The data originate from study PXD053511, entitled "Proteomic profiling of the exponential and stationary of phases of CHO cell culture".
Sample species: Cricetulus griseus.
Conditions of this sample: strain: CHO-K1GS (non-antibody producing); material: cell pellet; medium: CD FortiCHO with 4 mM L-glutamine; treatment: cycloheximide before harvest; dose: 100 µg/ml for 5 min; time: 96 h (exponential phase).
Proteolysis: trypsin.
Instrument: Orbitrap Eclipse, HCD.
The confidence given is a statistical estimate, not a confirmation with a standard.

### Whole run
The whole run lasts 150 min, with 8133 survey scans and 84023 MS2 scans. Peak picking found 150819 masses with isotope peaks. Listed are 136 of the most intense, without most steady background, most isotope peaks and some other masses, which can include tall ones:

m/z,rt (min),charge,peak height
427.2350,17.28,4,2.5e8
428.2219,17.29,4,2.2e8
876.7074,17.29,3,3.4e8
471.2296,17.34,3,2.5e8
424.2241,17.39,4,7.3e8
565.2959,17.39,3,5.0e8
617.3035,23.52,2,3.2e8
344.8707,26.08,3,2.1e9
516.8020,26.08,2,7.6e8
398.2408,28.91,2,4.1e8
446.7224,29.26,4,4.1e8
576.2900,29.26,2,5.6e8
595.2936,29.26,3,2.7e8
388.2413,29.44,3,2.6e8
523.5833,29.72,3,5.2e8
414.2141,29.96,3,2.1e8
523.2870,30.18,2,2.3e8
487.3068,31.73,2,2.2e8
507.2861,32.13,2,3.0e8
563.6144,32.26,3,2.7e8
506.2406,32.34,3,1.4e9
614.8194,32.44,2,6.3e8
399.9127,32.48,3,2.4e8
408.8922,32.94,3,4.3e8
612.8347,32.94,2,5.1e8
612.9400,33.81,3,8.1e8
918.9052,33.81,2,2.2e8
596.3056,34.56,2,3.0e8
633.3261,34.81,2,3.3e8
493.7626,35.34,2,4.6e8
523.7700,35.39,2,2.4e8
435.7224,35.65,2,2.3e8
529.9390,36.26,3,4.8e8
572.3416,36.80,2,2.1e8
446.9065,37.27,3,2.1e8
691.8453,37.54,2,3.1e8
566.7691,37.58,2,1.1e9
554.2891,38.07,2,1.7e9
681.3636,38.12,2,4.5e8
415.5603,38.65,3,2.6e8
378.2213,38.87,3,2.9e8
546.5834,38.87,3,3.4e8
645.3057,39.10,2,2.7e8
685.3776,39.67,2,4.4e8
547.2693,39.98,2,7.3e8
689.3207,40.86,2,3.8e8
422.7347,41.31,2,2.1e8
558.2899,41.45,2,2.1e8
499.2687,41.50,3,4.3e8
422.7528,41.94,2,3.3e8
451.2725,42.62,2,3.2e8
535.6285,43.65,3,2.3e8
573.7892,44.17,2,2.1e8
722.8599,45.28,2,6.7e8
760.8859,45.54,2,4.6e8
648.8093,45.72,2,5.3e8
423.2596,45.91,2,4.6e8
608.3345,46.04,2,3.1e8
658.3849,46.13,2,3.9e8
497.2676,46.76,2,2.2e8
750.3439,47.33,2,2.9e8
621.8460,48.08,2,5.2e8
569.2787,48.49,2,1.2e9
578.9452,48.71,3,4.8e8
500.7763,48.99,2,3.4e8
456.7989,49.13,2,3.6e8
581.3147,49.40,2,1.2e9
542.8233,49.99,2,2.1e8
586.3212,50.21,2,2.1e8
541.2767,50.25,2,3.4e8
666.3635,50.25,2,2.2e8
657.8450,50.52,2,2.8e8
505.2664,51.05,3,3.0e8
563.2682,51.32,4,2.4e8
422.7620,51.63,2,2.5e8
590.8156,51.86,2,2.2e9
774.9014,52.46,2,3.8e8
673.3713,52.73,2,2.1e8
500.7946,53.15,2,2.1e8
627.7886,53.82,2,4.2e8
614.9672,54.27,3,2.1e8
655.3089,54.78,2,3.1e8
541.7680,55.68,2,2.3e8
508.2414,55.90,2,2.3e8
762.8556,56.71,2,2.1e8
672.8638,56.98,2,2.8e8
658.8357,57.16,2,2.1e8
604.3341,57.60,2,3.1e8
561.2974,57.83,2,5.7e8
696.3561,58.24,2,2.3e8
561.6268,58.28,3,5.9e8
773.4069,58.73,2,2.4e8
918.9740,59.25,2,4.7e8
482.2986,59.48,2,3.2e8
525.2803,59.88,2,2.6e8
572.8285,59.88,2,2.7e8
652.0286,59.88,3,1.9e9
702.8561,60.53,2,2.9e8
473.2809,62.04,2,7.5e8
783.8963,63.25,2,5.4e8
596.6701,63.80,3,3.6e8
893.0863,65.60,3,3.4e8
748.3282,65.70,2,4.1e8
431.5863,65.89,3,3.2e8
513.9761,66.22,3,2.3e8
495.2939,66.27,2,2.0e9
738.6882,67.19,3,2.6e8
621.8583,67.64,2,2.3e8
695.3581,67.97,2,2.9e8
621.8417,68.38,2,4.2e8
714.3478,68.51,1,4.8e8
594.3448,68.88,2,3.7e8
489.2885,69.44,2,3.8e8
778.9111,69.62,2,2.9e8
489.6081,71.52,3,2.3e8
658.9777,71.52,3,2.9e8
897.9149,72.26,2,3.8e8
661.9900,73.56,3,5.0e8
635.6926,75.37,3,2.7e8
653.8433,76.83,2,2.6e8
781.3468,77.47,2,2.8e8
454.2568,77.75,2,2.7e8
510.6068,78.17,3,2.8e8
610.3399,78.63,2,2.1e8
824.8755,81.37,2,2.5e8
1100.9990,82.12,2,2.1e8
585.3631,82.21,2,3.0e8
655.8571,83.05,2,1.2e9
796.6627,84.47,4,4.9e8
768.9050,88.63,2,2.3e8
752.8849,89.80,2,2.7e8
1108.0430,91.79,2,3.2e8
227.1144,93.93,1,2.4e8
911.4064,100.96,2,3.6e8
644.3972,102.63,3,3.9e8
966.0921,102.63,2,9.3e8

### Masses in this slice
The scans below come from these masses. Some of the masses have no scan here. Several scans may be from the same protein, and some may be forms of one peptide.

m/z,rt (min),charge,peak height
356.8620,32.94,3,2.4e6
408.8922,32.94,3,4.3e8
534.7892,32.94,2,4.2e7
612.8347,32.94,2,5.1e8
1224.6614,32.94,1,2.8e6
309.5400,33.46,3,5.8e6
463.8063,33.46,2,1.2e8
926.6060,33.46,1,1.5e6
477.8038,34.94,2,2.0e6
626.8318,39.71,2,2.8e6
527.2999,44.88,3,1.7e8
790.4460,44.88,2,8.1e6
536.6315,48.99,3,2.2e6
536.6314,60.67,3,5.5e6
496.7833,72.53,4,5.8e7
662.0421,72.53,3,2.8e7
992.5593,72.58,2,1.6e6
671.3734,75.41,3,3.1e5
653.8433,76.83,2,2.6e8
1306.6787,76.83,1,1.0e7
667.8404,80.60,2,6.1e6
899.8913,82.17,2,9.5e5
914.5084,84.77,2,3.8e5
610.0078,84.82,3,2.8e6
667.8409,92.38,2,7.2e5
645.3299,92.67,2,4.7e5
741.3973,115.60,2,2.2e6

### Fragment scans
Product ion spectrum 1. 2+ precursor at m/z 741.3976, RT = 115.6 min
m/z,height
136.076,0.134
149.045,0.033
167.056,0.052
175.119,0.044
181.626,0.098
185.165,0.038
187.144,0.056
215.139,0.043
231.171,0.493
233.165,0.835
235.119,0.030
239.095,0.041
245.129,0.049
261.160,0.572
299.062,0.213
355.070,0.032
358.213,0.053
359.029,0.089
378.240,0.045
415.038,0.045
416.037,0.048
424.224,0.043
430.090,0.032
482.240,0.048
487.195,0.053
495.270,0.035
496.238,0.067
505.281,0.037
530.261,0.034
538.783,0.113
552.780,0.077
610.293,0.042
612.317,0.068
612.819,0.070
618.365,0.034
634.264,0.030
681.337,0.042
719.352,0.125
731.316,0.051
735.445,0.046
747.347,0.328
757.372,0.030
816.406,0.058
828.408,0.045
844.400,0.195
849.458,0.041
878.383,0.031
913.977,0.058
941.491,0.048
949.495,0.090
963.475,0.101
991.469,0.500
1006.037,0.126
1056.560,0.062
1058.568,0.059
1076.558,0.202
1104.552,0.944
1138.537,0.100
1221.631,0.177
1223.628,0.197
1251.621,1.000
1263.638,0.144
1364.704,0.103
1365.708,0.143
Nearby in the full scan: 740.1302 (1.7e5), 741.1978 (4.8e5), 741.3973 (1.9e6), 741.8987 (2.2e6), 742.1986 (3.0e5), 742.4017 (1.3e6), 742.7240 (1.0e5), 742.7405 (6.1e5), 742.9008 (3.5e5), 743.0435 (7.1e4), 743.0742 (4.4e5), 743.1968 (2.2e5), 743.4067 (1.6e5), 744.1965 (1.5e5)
Candidates:
#1 LFYADHPFIFLV: firm
Protein: Serpin H1 (I79_021710, G3IDD4)
Explained peaks: 231.171: y(2) +LV; 378.240: y(3) +F; 735.445: y(6) +PFI; 1058.568: y(9) +ADH; 1221.631: y(10) +Y; 261.160: b(2) +LF; 424.224: b(3) +Y; 610.293: b(5) +AD; 747.347: b(6) +H; 844.400: b(7) +P; 991.469: b(8) +F; 496.238: b(8)++; 1104.552: b(9) +I; 552.780: b(9)++; 1251.621: b(10) +F; 1364.704: b(11) +L; 233.165: a(2); 719.352: a(6); 816.406: a(7); 963.475: a(8); 1076.558: a(9); 1223.628: a(10); 235.119: HP internal; 245.129: PF internal; 358.213: PFI internal; 487.195: YADH internal; 495.270: HPFI internal; 505.281: PFIF internal; 618.365: PFIFL internal; 136.076: immonium Y; 1365.708: b(11) M+1

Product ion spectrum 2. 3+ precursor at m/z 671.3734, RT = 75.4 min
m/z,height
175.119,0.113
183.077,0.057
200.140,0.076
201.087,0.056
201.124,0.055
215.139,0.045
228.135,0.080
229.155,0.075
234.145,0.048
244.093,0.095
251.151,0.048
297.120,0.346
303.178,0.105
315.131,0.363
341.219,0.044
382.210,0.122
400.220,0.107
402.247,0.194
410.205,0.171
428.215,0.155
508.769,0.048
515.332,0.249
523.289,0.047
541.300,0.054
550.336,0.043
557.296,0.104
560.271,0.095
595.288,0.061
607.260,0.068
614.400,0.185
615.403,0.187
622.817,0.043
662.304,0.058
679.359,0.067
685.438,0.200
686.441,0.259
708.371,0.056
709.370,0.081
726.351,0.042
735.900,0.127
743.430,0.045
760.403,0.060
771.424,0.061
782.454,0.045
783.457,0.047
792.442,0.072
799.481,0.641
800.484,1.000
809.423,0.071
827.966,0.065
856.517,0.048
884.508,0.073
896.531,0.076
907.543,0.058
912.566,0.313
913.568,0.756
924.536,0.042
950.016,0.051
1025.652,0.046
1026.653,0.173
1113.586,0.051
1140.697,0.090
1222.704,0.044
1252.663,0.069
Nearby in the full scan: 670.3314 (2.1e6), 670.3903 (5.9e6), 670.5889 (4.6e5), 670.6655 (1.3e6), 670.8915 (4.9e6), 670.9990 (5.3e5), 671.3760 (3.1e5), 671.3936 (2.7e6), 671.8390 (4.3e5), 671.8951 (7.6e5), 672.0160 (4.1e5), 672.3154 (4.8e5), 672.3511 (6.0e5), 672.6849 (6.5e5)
Candidates:
#1 LSS[Formyl]LIILMPHHVEPLER: speculative
Protein: Serpin H1 (I79_021710, G3IDD4), if the peptide is right
Explained peaks: 175.119: y(1) +R; 508.769: y(8)++; 1113.586: y(9) +P; 557.296: y(9)++; 622.817: y(10)++ +M; 679.359: y(11)++ +L; 735.900: y(12)++ +I; 792.442: y(13)++ +I; 950.016: y(16)++ +SS[Formyl]L; 201.124: b(2) +LS; 400.220: y(3)-NH3

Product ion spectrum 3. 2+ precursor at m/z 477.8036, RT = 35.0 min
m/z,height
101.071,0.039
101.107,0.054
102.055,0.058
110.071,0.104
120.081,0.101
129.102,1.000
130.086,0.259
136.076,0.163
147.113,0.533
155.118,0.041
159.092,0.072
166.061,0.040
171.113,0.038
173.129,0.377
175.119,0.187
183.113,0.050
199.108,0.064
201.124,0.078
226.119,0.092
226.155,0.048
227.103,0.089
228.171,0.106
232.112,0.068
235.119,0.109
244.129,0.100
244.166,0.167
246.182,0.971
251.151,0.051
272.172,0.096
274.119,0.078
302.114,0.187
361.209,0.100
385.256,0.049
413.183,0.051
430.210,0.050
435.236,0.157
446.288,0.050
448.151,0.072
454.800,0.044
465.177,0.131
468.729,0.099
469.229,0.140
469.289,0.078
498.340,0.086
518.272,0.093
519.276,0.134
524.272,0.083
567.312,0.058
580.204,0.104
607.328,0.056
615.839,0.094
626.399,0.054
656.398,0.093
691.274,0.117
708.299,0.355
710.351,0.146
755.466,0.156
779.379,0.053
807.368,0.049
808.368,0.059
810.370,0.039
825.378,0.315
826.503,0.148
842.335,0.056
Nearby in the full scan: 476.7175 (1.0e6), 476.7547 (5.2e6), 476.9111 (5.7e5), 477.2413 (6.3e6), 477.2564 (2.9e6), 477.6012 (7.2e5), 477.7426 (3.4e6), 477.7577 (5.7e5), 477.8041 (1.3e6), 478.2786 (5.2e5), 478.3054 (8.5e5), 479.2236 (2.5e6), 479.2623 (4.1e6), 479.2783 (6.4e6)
Candidates:
#1 KAVAIS[Formyl]LPK: good
Protein: Serpin H1 (I79_021710, G3IDD4)
Explained peaks: 147.113: y(1) +K; 244.166: y(2) +P; 656.398: y(6); 755.466: y(7) +V; 826.503: y(8) +A; 129.102: y(1)-H2O; 130.086: y(1)-NH3; 226.155: y(2)-H2O; 183.113: b(2)-NH3; 101.107: a(1); 469.289: precursor-NH3++

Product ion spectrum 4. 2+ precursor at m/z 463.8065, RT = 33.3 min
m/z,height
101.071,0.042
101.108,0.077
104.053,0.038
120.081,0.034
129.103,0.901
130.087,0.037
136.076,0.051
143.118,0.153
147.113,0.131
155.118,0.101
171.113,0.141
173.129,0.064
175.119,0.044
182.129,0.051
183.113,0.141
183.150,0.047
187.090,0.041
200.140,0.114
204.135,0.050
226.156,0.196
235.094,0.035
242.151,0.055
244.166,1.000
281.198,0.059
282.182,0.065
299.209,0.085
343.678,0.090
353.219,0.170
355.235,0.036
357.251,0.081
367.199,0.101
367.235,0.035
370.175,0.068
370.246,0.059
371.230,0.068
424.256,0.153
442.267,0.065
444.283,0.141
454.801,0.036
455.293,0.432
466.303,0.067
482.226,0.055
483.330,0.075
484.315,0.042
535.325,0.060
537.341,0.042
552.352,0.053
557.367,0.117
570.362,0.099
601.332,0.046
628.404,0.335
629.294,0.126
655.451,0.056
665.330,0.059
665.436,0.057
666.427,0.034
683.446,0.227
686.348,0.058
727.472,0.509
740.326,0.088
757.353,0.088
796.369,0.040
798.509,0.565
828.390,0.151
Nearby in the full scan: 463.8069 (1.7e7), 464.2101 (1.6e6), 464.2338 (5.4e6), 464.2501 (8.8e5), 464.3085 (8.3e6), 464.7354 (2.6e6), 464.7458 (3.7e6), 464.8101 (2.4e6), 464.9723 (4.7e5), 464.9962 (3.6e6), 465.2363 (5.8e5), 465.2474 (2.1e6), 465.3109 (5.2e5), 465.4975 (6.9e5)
Against scan 3, this peptide measures about 27.99 Da lighter. The peaks in common include scan 3's y(1) and y(2). Shifted by that mass: that scan's y(6) to 628.404, y(7) to 727.472, y(8) to 798.509.
Candidates:
#1 KAVAISLPK: firm
Protein: Serpin H1 (I79_021710, G3IDD4)
Explained peaks: 147.113: y(1) +K; 244.166: y(2) +P; 357.251: y(3) +L; 444.283: y(4) +S; 557.367: y(5) +I; 628.404: y(6) +A; 727.472: y(7) +V; 798.509: y(8) +A; 200.140: b(2) +KA; 299.209: b(3) +V; 370.246: b(4) +A; 483.330: b(5) +I; 570.362: b(6) +S; 683.446: b(7) +L; 129.103: y(1)-H2O; 130.087: y(1)-NH3; 226.156: y(2)-H2O; 355.235: y(7)-H2O++; 182.129: b(2)-H2O; 183.113: b(2)-NH3; 281.198: b(3)-H2O; 282.182: b(3)-NH3; 353.219: b(4)-NH3; 466.303: b(5)-NH3; 552.352: b(6)-H2O; 665.436: b(7)-H2O; 666.427: b(7)-NH3; 101.108: a(1); 655.451: a(7); 454.801: precursor-H2O++; 455.293: precursor-NH3++; 242.151: AVA internal; 371.230: VAIS internal
Apparently also in the isolation window: VAQFDYGK [z=2] - 171.113: b(2); 204.135: y(2); 367.199: y(3); 482.226: y(4); 629.294: y(5); 757.353: y(6); 828.390: y(7)

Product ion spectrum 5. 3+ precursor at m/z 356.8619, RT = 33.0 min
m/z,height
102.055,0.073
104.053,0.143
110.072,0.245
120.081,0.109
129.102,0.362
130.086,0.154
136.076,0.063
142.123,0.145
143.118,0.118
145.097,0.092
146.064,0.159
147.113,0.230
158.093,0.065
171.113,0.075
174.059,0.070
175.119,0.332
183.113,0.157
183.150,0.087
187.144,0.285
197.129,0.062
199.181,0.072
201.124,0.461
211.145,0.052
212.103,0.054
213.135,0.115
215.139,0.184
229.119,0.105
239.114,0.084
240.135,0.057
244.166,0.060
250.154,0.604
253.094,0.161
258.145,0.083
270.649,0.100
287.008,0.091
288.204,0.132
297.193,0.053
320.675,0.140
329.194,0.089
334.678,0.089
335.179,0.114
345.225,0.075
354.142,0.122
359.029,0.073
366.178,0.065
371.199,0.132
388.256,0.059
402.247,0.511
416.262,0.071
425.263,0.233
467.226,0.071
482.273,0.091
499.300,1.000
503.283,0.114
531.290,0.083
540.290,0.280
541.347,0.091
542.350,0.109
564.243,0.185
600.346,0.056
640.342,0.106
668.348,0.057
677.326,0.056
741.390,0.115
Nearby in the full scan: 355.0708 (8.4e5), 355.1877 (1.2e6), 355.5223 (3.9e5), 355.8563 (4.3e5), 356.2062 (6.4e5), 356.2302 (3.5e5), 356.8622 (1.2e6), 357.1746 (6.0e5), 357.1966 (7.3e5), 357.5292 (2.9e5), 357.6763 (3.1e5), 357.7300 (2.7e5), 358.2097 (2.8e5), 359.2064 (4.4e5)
Candidates:
#1 VEVTHDLQK: firm
Protein: Serpin H1 (I79_021710, G3IDD4)
Explained peaks: 147.113: y(1) +K; 388.256: y(3) +LQ; 503.283: y(4) +D; 640.342: y(5) +H; 320.675: y(5)++; 741.390: y(6) +T; 371.199: y(6)++; 229.119: b(2) +VE; 129.102: y(1)-H2O; 130.086: y(1)-NH3; 258.145: y(2)-NH3; 201.124: a(2); 354.142: THD internal; 366.178: HDL internal; 467.226: EVTH internal; 102.055: immonium E; 110.072: immonium H

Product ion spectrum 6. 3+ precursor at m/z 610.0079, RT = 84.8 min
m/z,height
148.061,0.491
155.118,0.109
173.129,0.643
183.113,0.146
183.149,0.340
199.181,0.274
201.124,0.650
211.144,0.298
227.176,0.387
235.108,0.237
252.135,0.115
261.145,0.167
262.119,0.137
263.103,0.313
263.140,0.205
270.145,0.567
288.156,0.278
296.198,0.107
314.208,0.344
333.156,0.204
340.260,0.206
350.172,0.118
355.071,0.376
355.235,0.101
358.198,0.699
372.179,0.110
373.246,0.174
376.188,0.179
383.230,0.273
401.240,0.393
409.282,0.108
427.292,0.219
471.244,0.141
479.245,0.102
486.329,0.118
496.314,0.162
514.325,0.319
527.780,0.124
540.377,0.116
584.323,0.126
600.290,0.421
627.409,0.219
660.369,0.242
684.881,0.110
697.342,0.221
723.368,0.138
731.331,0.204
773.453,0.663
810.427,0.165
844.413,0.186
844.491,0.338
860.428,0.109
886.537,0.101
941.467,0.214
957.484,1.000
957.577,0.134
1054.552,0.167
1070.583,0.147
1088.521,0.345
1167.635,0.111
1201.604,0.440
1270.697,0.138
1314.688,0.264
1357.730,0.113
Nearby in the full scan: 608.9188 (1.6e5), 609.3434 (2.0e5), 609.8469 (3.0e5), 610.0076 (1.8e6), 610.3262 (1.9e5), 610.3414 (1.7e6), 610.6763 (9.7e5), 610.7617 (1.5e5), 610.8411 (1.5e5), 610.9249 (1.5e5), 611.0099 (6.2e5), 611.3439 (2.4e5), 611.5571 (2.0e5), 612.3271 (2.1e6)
Candidates:
#1 LSSLIILMPHHVEPLE: firm
Protein: Serpin H1 (I79_021710, G3IDD4)
Explained peaks: 148.061: y(1) +E; 261.145: y(2) +L; 358.198: y(3) +P; 723.368: y(6) +HVE; 860.428: y(7) +H; 957.484: y(8) +P; 479.245: y(8)++; 1088.521: y(9) +M; 1201.604: y(10) +L; 1314.688: y(11) +I; 201.124: b(2) +LS; 288.156: b(3) +S; 401.240: b(4) +L; 514.325: b(5) +I; 627.409: b(6) +I; 183.113: b(2)-H2O; 270.145: b(3)-H2O; 383.230: b(4)-H2O; 496.314: b(5)-H2O; 173.129: a(2); 373.246: a(4); 486.329: a(5); 183.149: PL-CO internal; 199.181: LI-CO internal; 211.144: PL internal; 227.176: LI internal; 296.198: SLI-H2O internal; 314.208: SLI internal; 340.260: LII internal; 372.179: PHH internal; 427.292: SLII internal; 471.244: PHHV internal; 600.290: PHHVE internal; 697.342: PHHVEP internal

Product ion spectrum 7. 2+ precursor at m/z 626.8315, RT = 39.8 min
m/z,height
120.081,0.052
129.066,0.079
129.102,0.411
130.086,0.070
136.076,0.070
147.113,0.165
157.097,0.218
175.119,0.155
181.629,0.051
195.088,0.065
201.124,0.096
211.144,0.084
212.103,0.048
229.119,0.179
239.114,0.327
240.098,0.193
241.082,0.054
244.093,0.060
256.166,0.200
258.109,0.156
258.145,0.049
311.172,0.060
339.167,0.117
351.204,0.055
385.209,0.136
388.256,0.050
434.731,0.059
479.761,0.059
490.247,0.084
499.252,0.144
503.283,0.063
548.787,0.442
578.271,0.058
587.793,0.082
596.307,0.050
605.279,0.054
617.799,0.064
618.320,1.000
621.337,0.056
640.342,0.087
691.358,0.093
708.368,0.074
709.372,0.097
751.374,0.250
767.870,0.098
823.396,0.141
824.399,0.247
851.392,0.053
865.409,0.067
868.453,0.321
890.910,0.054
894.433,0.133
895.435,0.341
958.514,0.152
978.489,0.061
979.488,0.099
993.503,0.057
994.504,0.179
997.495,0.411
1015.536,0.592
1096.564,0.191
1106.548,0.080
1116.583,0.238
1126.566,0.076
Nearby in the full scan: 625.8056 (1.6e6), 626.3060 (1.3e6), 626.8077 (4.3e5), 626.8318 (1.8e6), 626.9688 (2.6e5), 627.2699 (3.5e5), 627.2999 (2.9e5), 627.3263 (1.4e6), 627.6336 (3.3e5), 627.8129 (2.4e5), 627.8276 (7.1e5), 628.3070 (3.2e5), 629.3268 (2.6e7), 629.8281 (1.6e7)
Relative to scan 5, this peptide measures about 184.08 Da heavier. The peaks in common include that scan's y(1), y(3), y(4) and y(5).
Candidates:
#1 GVVEVT[Formyl]HDLQK: good
Protein: Serpin H1 (I79_021710, G3IDD4)
Explained peaks: 147.113: y(1) +K; 388.256: y(3) +LQ; 503.283: y(4) +D; 640.342: y(5) +H; 868.453: y(7) +VT[Formyl]; 434.731: y(7)++; 997.495: y(8) +E; 499.252: y(8)++; 1096.564: y(9) +V; 548.787: y(9)++; 157.097: b(2) +GV; 256.166: b(3) +V; 385.209: b(4) +E; 865.409: b(8); 978.489: b(9) +L; 1106.548: b(10) +Q; 130.086: y(1)-NH3; 258.145: y(2)-NH3; 751.374: y(6)-H2O; 979.488: y(8)-H2O; 490.247: y(8)-H2O++; 129.102: a(2); 618.320: precursor-NH3++; 201.124: VE-CO internal; 229.119: VE internal

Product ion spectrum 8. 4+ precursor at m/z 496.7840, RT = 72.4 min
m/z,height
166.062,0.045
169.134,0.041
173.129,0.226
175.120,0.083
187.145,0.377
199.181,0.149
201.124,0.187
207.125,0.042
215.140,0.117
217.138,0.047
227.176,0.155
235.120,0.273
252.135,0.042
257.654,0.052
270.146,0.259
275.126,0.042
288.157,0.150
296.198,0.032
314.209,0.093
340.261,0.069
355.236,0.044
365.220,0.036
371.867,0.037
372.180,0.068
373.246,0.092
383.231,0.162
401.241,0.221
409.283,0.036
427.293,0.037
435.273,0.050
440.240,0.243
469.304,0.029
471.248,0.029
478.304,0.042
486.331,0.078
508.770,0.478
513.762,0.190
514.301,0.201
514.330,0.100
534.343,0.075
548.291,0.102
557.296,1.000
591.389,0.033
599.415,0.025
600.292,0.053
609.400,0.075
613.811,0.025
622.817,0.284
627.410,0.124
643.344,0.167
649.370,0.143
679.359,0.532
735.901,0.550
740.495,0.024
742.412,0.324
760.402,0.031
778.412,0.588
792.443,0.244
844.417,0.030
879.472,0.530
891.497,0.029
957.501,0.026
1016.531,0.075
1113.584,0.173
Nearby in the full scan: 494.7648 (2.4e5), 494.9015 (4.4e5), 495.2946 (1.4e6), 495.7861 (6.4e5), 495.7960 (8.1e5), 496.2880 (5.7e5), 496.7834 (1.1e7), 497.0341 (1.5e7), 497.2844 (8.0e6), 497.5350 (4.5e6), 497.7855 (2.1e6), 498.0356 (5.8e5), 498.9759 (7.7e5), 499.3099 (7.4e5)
Against scan 6, this peptide measures about 156.11 Da heavier. The peaks in common include that scan's b(2), b(3), b(4), b(5) and b(6). Moved by the same mass, divided by the ion's charge: scan 6's y(3) to 514.301 (y(4) here), y(6) to 879.472 (y(7) here), y(7) to 1016.531 (y(8) here), y(8) to 1113.584 (y(9) here), y(8)++ to 557.296 (y(9)++ here).
Candidates:
#1 LSSLIILMPHHVEPLER: firm
Protein: Serpin H1 (I79_021710, G3IDD4)
Explained peaks: 175.120: y(1) +R; 514.301: y(4) +PLE; 257.654: y(4)++; 643.344: y(5) +E; 742.412: y(6) +V; 879.472: y(7) +H; 440.240: y(7)++; 1016.531: y(8) +H; 508.770: y(8)++; 1113.584: y(9) +P; 557.296: y(9)++; 371.867: y(9)+++; 622.817: y(10)++ +M; 679.359: y(11)++ +L; 792.443: y(13)++ +II; 201.124: b(2) +LS; 288.157: b(3) +S; 401.241: b(4) +L; 514.330: b(5) +I; 627.410: b(6) +I; 740.495: b(7) +L; 548.291: y(9)-H2O++; 613.811: y(10)-H2O++; 270.146: b(3)-H2O; 383.231: b(4)-H2O; 609.400: b(6)-H2O; 173.129: a(2); 373.246: a(4); 486.331: a(5); 599.415: a(6); 199.181: LI-CO internal; 207.125: PH-CO internal; 227.176: LI internal; 235.120: PH internal; 275.126: HH internal; 296.198: SLI-H2O internal; 314.209: SLI internal; 340.261: LII internal; 372.180: PHH internal; 427.293: SLII internal; 471.248: PHHV internal; 600.292: PHHVE internal
Apparently also in the isolation window: TLEDVFLR [z=2] - 215.140: b(2); 435.273: y(3); 534.343: y(4); 649.370: y(5); 778.412: y(6); 891.497: y(7)

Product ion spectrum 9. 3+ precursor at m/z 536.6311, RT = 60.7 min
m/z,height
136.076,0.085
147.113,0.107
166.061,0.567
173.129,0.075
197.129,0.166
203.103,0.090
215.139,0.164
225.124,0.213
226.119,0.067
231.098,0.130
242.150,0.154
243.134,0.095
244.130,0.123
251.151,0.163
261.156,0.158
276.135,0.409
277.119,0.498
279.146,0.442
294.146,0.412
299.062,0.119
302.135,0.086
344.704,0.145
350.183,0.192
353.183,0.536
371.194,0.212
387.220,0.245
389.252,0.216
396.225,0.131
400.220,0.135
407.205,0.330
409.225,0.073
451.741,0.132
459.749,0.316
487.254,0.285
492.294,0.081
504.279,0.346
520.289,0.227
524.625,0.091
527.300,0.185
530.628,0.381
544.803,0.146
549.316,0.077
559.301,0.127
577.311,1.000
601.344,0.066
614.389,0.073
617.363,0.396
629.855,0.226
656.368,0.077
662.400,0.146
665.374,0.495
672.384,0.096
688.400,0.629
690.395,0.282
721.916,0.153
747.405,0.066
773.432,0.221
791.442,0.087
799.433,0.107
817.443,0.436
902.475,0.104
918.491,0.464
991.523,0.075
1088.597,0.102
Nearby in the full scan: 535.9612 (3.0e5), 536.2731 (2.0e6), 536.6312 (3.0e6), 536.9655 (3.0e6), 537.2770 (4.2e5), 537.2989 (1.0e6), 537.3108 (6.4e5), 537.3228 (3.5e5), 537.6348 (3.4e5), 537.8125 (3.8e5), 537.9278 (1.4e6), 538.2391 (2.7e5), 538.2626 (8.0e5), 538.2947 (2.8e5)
Candidates:
#1 [Formyl]-HLAGLGLTEAIDKNK: fair
Protein: Serpin H1 (I79_021710, G3IDD4), if the peptide is right
Explained peaks: 147.113: y(1) +K; 261.156: y(2) +N; 389.252: y(3) +K; 504.279: y(4) +D; 617.363: y(5) +I; 688.400: y(6) +A; 344.704: y(6)++; 817.443: y(7) +E; 409.225: y(7)++; 918.491: y(8) +T; 459.749: y(8)++; 1088.597: y(10) +GL; 544.803: y(10)++; 601.344: y(11)++ +L; 629.855: y(12)++ +G; 665.374: y(13)++ +A; 721.916: y(14)++ +L; 166.061: b(1) +[Formyl]-H; 279.146: b(2) +L; 350.183: b(3) +A; 407.205: b(4) +G; 520.289: b(5) +L; 577.311: b(6) +G; 690.395: b(7) +L; 791.442: b(8) +T; 396.225: b(8)++; 991.523: b(10) +EA; 244.130: y(2)-NH3; 487.254: y(4)-NH3; 799.433: y(7)-H2O; 400.220: y(7)-H2O++; 656.368: y(13)-H2O++; 559.301: b(6)-H2O; 672.384: b(7)-H2O; 773.432: b(8)-H2O; 387.220: b(8)-H2O++; 902.475: b(9)-H2O; 451.741: b(9)-H2O++; 251.151: a(2); 492.294: a(5); 549.316: a(6); 662.400: a(7); 530.628: precursor-H2O+++; 197.129: LT-H2O internal; 203.103: TE-CO internal; 215.139: LT internal; 231.098: TE internal; 242.150: LAG internal; 302.135: TEA internal

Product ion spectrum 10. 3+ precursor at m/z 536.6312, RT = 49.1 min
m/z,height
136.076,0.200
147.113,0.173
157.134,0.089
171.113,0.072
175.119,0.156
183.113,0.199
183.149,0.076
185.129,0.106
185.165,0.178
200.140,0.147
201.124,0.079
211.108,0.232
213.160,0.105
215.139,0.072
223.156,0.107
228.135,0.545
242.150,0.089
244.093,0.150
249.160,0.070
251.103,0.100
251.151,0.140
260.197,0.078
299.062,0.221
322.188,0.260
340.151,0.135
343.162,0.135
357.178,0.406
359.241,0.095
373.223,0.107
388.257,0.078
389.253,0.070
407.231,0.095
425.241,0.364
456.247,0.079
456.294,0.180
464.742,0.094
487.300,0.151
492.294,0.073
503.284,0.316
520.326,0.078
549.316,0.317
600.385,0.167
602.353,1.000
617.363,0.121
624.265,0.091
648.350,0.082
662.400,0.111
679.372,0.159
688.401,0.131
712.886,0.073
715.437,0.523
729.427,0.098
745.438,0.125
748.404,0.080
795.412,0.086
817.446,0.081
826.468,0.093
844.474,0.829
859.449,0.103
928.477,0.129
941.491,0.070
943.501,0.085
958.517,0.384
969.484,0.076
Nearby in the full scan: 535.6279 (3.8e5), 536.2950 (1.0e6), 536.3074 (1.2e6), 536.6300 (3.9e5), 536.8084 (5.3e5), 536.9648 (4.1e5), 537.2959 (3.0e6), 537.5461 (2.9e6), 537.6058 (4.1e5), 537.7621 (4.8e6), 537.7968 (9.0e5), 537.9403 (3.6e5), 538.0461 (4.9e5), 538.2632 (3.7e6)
Candidates:
#1 HLAGLGLT[Formyl]EAIDKNK: good
Protein: Serpin H1 (I79_021710, G3IDD4)
Explained peaks: 147.113: y(1) +K; 389.253: y(3) +KN; 617.363: y(5) +ID; 688.401: y(6) +A; 817.446: y(7) +E; 679.372: y(13)++; 251.151: b(2) +HL; 322.188: b(3) +A; 492.294: b(5) +GL; 549.316: b(6) +G; 662.400: b(7) +L; 928.477: y(8)-H2O; 464.742: y(8)-H2O++; 223.156: a(2)

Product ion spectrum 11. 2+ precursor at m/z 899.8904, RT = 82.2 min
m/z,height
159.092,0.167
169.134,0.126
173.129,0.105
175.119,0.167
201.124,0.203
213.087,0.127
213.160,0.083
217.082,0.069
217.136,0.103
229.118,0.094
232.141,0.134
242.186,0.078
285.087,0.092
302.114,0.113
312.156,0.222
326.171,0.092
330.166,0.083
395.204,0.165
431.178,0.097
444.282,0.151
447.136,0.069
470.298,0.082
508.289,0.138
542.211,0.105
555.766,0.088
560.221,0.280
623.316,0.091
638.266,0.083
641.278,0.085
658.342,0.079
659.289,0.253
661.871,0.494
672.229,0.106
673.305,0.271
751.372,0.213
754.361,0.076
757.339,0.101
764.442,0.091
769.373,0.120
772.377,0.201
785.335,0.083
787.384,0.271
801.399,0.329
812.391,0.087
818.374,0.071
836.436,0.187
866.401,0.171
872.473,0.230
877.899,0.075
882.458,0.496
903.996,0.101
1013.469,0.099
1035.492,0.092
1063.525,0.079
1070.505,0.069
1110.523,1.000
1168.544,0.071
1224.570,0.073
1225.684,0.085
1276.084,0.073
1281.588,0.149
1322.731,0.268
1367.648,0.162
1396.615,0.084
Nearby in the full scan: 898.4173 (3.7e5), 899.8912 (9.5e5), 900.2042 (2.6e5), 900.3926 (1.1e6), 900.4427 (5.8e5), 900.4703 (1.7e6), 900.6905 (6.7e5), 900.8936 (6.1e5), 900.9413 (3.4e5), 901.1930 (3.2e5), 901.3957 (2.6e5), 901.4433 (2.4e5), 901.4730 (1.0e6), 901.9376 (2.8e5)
Candidates:
#1 WDTDGNPFDQDIYGR: firm
Protein: Serpin H1 (I79_021710, G3IDD4)
Explained peaks: 175.119: y(1) +R; 232.141: y(2) +G; 395.204: y(3) +Y; 508.289: y(4) +I; 623.316: y(5) +D; 751.372: y(6) +Q; 866.401: y(7) +D; 1013.469: y(8) +F; 1110.523: y(9) +P; 555.766: y(9)++; 1224.570: y(10) +N; 1281.588: y(11) +G; 1396.615: y(12) +D; 302.114: b(2) +WD; 672.229: b(6)-NH3; 159.092: immonium W

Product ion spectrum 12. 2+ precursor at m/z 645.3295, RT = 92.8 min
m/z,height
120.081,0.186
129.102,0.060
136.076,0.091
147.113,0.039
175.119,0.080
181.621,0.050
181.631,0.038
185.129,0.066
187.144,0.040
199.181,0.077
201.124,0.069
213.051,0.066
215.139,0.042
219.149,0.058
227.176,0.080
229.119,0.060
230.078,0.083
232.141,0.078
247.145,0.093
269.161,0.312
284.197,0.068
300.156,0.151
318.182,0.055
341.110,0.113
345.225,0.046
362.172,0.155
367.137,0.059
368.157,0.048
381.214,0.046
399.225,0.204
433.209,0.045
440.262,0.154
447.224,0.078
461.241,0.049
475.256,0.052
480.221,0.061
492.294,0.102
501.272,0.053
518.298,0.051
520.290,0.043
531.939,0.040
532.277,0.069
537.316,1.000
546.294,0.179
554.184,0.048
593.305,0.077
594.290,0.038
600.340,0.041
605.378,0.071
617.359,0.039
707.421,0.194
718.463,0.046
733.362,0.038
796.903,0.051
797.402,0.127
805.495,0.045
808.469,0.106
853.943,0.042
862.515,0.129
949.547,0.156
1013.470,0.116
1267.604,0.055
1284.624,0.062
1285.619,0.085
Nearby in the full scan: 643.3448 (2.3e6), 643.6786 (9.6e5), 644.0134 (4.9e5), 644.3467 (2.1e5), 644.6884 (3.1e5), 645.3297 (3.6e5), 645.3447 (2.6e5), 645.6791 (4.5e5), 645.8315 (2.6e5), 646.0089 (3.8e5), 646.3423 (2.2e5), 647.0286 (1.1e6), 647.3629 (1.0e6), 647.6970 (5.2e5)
Candidates:
#1 DNQ[Ammonia-loss]SGSLLFIGR: tentative
#2 DN[Ammonia-loss]QSGSLLFIGR: speculative
Protein: Serpin H1 (I79_021710, G3IDD4), if the peptide is right
Explained peaks (first sequence): 175.119: y(1) +R; 232.141: y(2) +G; 345.225: y(3) +I; 492.294: y(4) +F; 605.378: y(5) +L; 718.463: y(6) +L; 805.495: y(7) +S; 862.515: y(8) +G; 949.547: y(9) +S; 230.078: b(2) +DN; 341.110: b(3) +Q[Ammonia-loss]; 213.051: b(2)-NH3; 554.184: b(6)-H2O; 318.182: FIG internal; 120.081: immonium F

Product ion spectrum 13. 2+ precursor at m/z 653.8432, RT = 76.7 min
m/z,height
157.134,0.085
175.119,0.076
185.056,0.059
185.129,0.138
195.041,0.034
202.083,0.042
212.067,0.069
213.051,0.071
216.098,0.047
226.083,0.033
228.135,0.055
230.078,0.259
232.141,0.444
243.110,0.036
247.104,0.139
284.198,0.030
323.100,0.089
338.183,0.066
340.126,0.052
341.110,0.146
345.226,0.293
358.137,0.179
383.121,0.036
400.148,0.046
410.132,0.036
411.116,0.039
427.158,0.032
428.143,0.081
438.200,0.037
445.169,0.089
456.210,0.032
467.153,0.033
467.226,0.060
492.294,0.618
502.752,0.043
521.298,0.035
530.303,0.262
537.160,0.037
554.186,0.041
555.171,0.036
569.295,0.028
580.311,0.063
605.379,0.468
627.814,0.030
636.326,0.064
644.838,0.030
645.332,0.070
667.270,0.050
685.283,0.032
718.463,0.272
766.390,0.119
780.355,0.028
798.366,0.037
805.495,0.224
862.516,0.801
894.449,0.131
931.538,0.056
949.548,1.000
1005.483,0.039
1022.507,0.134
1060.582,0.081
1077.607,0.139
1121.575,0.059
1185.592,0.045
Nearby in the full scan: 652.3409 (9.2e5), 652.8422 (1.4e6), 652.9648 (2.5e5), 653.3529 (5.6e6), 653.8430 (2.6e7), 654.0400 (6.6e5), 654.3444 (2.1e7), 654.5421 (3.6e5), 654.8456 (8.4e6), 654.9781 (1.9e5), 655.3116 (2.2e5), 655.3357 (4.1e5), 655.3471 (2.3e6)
Candidates:
#1 DNQSGSLLFIGR: firm
Protein: Serpin H1 (I79_021710, G3IDD4)
Explained peaks: 175.119: y(1) +R; 232.141: y(2) +G; 345.226: y(3) +I; 492.294: y(4) +F; 605.379: y(5) +L; 718.463: y(6) +L; 805.495: y(7) +S; 862.516: y(8) +G; 949.548: y(9) +S; 1077.607: y(10) +Q; 230.078: b(2) +DN; 358.137: b(3) +Q; 445.169: b(4) +S; 931.538: y(9)-H2O; 1060.582: y(10)-NH3; 530.303: y(10)-H2O++; 212.067: b(2)-H2O; 213.051: b(2)-NH3; 340.126: b(3)-H2O; 341.110: b(3)-NH3; 427.158: b(4)-H2O; 428.143: b(4)-NH3; 685.283: b(7)-NH3; 798.366: b(8)-NH3; 202.083: a(2); 644.838: precursor-H2O++; 645.332: precursor-NH3++; 216.098: QS internal; 243.110: NQ internal
Apparently also in the isolation window: ALVQQWLEYR [z=2] - 185.129: b(2); 284.198: b(3); 338.183: y(2); 467.226: y(3); 580.311: y(4); 766.390: y(5); 894.449: y(6); 1022.507: y(7); 1121.575: y(8)

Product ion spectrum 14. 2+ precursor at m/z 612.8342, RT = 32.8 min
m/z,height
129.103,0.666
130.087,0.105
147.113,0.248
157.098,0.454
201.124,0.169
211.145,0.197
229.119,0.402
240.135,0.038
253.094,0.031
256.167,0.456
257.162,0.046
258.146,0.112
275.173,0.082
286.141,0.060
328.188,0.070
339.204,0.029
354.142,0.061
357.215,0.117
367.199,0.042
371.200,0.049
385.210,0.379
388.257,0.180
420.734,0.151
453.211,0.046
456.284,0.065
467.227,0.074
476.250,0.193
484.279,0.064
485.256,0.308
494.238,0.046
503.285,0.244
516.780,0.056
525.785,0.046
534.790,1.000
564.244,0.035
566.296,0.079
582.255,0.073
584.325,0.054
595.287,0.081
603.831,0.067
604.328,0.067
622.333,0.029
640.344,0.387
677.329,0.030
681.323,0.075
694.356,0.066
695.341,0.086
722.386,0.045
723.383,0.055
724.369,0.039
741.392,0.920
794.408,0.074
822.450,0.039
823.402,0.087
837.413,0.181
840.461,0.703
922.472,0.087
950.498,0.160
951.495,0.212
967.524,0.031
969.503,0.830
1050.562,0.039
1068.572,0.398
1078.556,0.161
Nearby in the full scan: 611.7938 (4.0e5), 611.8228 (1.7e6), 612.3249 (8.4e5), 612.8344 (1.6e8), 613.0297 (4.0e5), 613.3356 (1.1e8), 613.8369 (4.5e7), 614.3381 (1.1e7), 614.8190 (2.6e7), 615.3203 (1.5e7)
Compared with scan 7, the neutral mass is about 27.99 Da lighter. The peaks in common include scan 7's b(2), b(3), b(4), y(1), y(3), y(4) and y(5). Shifted by that mass, divided by the ion's charge: that scan's b(8) to 837.413, b(9) to 950.498, b(10) to 1078.556, y(7) to 840.461, y(7)++ to 420.734.
Candidates:
#1 GVVEVTHDLQK: firm
Protein: Serpin H1 (I79_021710, G3IDD4)
Explained peaks: 147.113: y(1) +K; 275.173: y(2) +Q; 388.257: y(3) +L; 503.285: y(4) +D; 640.344: y(5) +H; 741.392: y(6) +T; 371.200: y(6)++; 840.461: y(7) +V; 420.734: y(7)++; 969.503: y(8) +E; 485.256: y(8)++; 1068.572: y(9) +V; 534.790: y(9)++; 584.325: y(10)++ +V; 157.098: b(2) +GV; 256.167: b(3) +V; 385.210: b(4) +E; 484.279: b(5) +V; 722.386: b(7) +TH; 837.413: b(8) +D; 950.498: b(9) +L; 1078.556: b(10) +Q; 130.087: y(1)-NH3; 257.162: y(2)-H2O; 258.146: y(2)-NH3; 622.333: y(5)-H2O; 723.383: y(6)-H2O; 724.369: y(6)-NH3; 822.450: y(7)-H2O; 951.495: y(8)-H2O; 476.250: y(8)-H2O++; 1050.562: y(9)-H2O; 525.785: y(9)-H2O++; 367.199: b(4)-H2O; 129.103: a(2); 357.215: a(4); 456.284: a(5); 603.831: precursor-H2O++; 604.328: precursor-NH3++; 201.124: VT internal; 229.119: VE internal; 253.094: HD internal; 328.188: VVE internal; 354.142: THD internal; 453.211: VTHD internal; 467.227: EVTH internal; 494.238: HDLQ internal

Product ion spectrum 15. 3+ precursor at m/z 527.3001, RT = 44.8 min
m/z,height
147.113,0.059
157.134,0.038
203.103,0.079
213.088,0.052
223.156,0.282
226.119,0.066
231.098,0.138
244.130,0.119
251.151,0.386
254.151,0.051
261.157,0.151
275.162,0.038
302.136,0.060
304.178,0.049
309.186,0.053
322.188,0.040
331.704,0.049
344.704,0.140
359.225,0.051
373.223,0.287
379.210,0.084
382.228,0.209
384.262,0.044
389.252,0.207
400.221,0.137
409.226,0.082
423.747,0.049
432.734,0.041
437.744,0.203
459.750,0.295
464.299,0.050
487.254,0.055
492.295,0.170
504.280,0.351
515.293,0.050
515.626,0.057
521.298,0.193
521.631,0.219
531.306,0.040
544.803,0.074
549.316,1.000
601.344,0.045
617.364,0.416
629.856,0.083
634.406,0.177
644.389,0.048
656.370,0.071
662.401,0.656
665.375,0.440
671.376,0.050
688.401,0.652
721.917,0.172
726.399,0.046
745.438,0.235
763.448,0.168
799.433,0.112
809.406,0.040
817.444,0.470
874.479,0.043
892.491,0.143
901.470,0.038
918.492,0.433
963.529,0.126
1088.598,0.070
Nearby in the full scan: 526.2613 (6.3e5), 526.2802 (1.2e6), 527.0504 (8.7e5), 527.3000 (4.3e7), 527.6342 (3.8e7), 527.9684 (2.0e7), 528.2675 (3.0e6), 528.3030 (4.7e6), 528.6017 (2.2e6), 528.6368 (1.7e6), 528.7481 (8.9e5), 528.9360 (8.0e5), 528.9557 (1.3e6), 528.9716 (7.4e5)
Relative to scan 10, the neutral mass is about 27.99 Da lighter. Shared peaks include scan 10's b(5), b(6), b(7), y(1), y(3), y(5), y(6) and y(7). Moved by the same mass, divided by the ion's charge: scan 10's y(13)++ to 665.375.
Candidates:
#1 HLAGLGLTEAIDKNK: firm
Protein: Serpin H1 (I79_021710, G3IDD4)
Explained peaks: 147.113: y(1) +K; 261.157: y(2) +N; 389.252: y(3) +K; 504.280: y(4) +D; 617.364: y(5) +I; 309.186: y(5)++; 688.401: y(6) +A; 344.704: y(6)++; 817.444: y(7) +E; 409.226: y(7)++; 918.492: y(8) +T; 459.750: y(8)++; 1088.598: y(10) +GL; 544.803: y(10)++; 601.344: y(11)++ +L; 629.856: y(12)++ +G; 665.375: y(13)++ +A; 721.917: y(14)++ +L; 251.151: b(2) +HL; 322.188: b(3) +A; 379.210: b(4) +G; 492.295: b(5) +L; 549.316: b(6) +G; 275.162: b(6)++; 662.401: b(7) +L; 331.704: b(7)++; 763.448: b(8) +T; 382.228: b(8)++; 892.491: b(9) +E; 963.529: b(10) +A; 244.130: y(2)-NH3; 487.254: y(4)-NH3; 671.376: y(6)-NH3; 799.433: y(7)-H2O; 400.221: y(7)-H2O++; 901.470: y(8)-NH3; 656.370: y(13)-H2O++; 304.178: b(3)-H2O; 531.306: b(6)-H2O; 644.389: b(7)-H2O; 745.438: b(8)-H2O; 373.223: b(8)-H2O++; 874.479: b(9)-H2O; 437.744: b(9)-H2O++; 223.156: a(2); 464.299: a(5); 634.406: a(7); 521.298: precursor-H2O+++; 203.103: TE-CO internal; 213.088: TE-H2O internal; 231.098: TE internal; 302.136: TEA internal; 521.631: precursor-H2O+++ M+1

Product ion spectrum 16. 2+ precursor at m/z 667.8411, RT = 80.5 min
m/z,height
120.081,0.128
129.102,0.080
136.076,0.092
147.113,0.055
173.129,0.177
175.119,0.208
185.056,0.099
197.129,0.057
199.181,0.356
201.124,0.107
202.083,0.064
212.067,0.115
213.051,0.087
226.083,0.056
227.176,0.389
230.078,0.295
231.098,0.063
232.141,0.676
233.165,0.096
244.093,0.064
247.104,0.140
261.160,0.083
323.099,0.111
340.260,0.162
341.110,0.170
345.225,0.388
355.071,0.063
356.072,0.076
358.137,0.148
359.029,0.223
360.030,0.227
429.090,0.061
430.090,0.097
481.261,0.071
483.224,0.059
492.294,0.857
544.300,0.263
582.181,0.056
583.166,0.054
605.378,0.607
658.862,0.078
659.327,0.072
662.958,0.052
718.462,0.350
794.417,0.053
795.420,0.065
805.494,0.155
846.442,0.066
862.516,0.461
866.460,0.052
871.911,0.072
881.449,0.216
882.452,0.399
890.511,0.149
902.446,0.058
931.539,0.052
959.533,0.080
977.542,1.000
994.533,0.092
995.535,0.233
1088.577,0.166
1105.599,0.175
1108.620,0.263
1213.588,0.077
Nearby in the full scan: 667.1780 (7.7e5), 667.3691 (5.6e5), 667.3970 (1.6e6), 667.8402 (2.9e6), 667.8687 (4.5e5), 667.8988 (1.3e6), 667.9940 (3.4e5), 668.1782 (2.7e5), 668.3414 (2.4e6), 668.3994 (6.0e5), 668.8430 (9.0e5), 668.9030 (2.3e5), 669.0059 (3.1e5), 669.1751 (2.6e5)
Compared with scan 13, the neutral mass is about 28.00 Da heavier. Recurring here: scan 13's y(1), y(2), y(3), y(4), y(5), y(6), y(7) and y(8). Moved by the same mass: that scan's y(9) to 977.542, y(10) to 1105.599.
Candidates:
#1 DNQS[Formyl]GSLLFIGR: good
Protein: Serpin H1 (I79_021710, G3IDD4)
Explained peaks: 175.119: y(1) +R; 232.141: y(2) +G; 345.225: y(3) +I; 492.294: y(4) +F; 605.378: y(5) +L; 718.462: y(6) +L; 805.494: y(7) +S; 862.516: y(8) +G; 977.542: y(9) +S[Formyl]; 1105.599: y(10) +Q; 230.078: b(2) +DN; 358.137: b(3) +Q; 959.533: y(9)-H2O; 1088.577: y(10)-NH3; 544.300: y(10)-H2O++; 212.067: b(2)-H2O; 213.051: b(2)-NH3; 341.110: b(3)-NH3; 202.083: a(2); 659.327: precursor-NH3++; 173.129: SL-CO internal; 199.181: LL-CO internal; 201.124: SL internal; 226.083: QS[Formyl]-H2O internal; 227.176: LL internal; 233.165: LF-CO internal; 244.093: QS[Formyl] internal; 261.160: LF internal; 120.081: immonium F

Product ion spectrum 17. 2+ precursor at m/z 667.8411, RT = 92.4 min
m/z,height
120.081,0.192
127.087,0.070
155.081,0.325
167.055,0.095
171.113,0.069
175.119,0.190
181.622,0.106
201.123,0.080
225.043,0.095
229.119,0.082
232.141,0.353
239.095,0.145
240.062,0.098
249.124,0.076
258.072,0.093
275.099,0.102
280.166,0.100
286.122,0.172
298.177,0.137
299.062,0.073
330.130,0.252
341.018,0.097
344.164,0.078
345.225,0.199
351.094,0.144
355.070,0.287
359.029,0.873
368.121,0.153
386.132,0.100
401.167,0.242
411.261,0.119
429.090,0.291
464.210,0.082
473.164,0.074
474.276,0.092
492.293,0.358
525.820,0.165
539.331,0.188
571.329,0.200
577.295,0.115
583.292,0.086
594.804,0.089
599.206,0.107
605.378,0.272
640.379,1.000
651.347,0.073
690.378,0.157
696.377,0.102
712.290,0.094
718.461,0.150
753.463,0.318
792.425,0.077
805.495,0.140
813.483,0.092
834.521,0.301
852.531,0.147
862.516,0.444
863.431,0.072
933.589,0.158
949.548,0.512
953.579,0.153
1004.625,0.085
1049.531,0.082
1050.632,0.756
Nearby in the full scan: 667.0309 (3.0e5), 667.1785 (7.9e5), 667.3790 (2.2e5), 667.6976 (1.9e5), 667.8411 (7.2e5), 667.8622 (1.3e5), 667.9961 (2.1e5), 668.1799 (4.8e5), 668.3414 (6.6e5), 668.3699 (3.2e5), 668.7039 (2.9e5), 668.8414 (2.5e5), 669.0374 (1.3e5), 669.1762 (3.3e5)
Same precursor as scan 16, but 12 min later. A modification may sit on another residue here, which would move the fragments between the two sites. The peaks in common include that scan's y(1), y(2), y(3), y(4), y(5), y(6), y(7) and y(8).
Candidates:
#1 [Formyl]-DNQSGSLLFIGR: fair
Protein: Serpin H1 (I79_021710, G3IDD4), if the peptide is right
Explained peaks: 175.119: y(1) +R; 232.141: y(2) +G; 345.225: y(3) +I; 492.293: y(4) +F; 605.378: y(5) +L; 718.461: y(6) +L; 805.495: y(7) +S; 862.516: y(8) +G; 949.548: y(9) +S; 258.072: b(2) +[Formyl]-DN; 386.132: b(3) +Q; 473.164: b(4) +S; 240.062: b(2)-H2O; 368.121: b(3)-H2O; 599.206: b(6)-H2O; 712.290: b(7)-H2O; 120.081: immonium F

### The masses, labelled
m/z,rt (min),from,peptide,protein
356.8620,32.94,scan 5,VEVTHDLQK,Serpin H1 (G3IDD4)
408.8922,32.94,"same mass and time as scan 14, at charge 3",GVVEVTHDLQK,Serpin H1 (G3IDD4)
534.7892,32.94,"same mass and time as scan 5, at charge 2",VEVTHDLQK,Serpin H1 (G3IDD4)
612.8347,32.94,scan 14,GVVEVTHDLQK,Serpin H1 (G3IDD4)
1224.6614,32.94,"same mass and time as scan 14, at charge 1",GVVEVTHDLQK,Serpin H1 (G3IDD4)
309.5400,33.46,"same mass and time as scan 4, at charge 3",KAVAISLPK,Serpin H1 (G3IDD4)
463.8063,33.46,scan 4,KAVAISLPK,Serpin H1 (G3IDD4)
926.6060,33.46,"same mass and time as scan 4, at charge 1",KAVAISLPK,Serpin H1 (G3IDD4)
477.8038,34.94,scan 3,KAVAIS[Formyl]LPK,Serpin H1 (G3IDD4)
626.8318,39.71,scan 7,GVVEVT[Formyl]HDLQK,Serpin H1 (G3IDD4)
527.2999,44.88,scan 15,HLAGLGLTEAIDKNK,Serpin H1 (G3IDD4)
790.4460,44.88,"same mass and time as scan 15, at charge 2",HLAGLGLTEAIDKNK,Serpin H1 (G3IDD4)
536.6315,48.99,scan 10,HLAGLGLT[Formyl]EAIDKNK,Serpin H1 (G3IDD4)
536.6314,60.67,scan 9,[Formyl]-HLAGLGLTEAIDKNK (uncertain),"Serpin H1 (G3IDD4), if the peptide is right"
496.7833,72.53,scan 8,LSSLIILMPHHVEPLER,Serpin H1 (G3IDD4)
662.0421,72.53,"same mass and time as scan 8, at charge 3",LSSLIILMPHHVEPLER,Serpin H1 (G3IDD4)
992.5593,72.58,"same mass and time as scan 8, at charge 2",LSSLIILMPHHVEPLER,Serpin H1 (G3IDD4)
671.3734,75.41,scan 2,LSS[Formyl]LIILMPHHVEPLER (only a guess),"Serpin H1 (G3IDD4), if the peptide is right"
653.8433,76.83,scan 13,DNQSGSLLFIGR,Serpin H1 (G3IDD4)
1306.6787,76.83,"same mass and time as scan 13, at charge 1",DNQSGSLLFIGR,Serpin H1 (G3IDD4)
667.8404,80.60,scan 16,DNQS[Formyl]GSLLFIGR,Serpin H1 (G3IDD4)
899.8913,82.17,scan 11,WDTDGNPFDQDIYGR,Serpin H1 (G3IDD4)
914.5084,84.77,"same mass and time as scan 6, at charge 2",LSSLIILMPHHVEPLE,Serpin H1 (G3IDD4)
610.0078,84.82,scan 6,LSSLIILMPHHVEPLE,Serpin H1 (G3IDD4)
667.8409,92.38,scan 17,[Formyl]-DNQSGSLLFIGR (uncertain),"Serpin H1 (G3IDD4), if the peptide is right"
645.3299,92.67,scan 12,DNQ[Ammonia-loss]SGSLLFIGR (uncertain),"Serpin H1 (G3IDD4), if the peptide is right"
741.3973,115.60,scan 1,LFYADHPFIFLV,Serpin H1 (G3IDD4)

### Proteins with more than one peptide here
- Scans 1, 3, 4, 5, 6, 7, 8, 10, 11, 13, 14, 15 and 16: 9 peptides of Serpin H1 (I79_021710, G3IDD4). These scans cover residues 263-279, 299-333, 358-372, 380-391 and 393-404 of its 417 residues. Scans 2, 9, 12 and 17 may belong here too.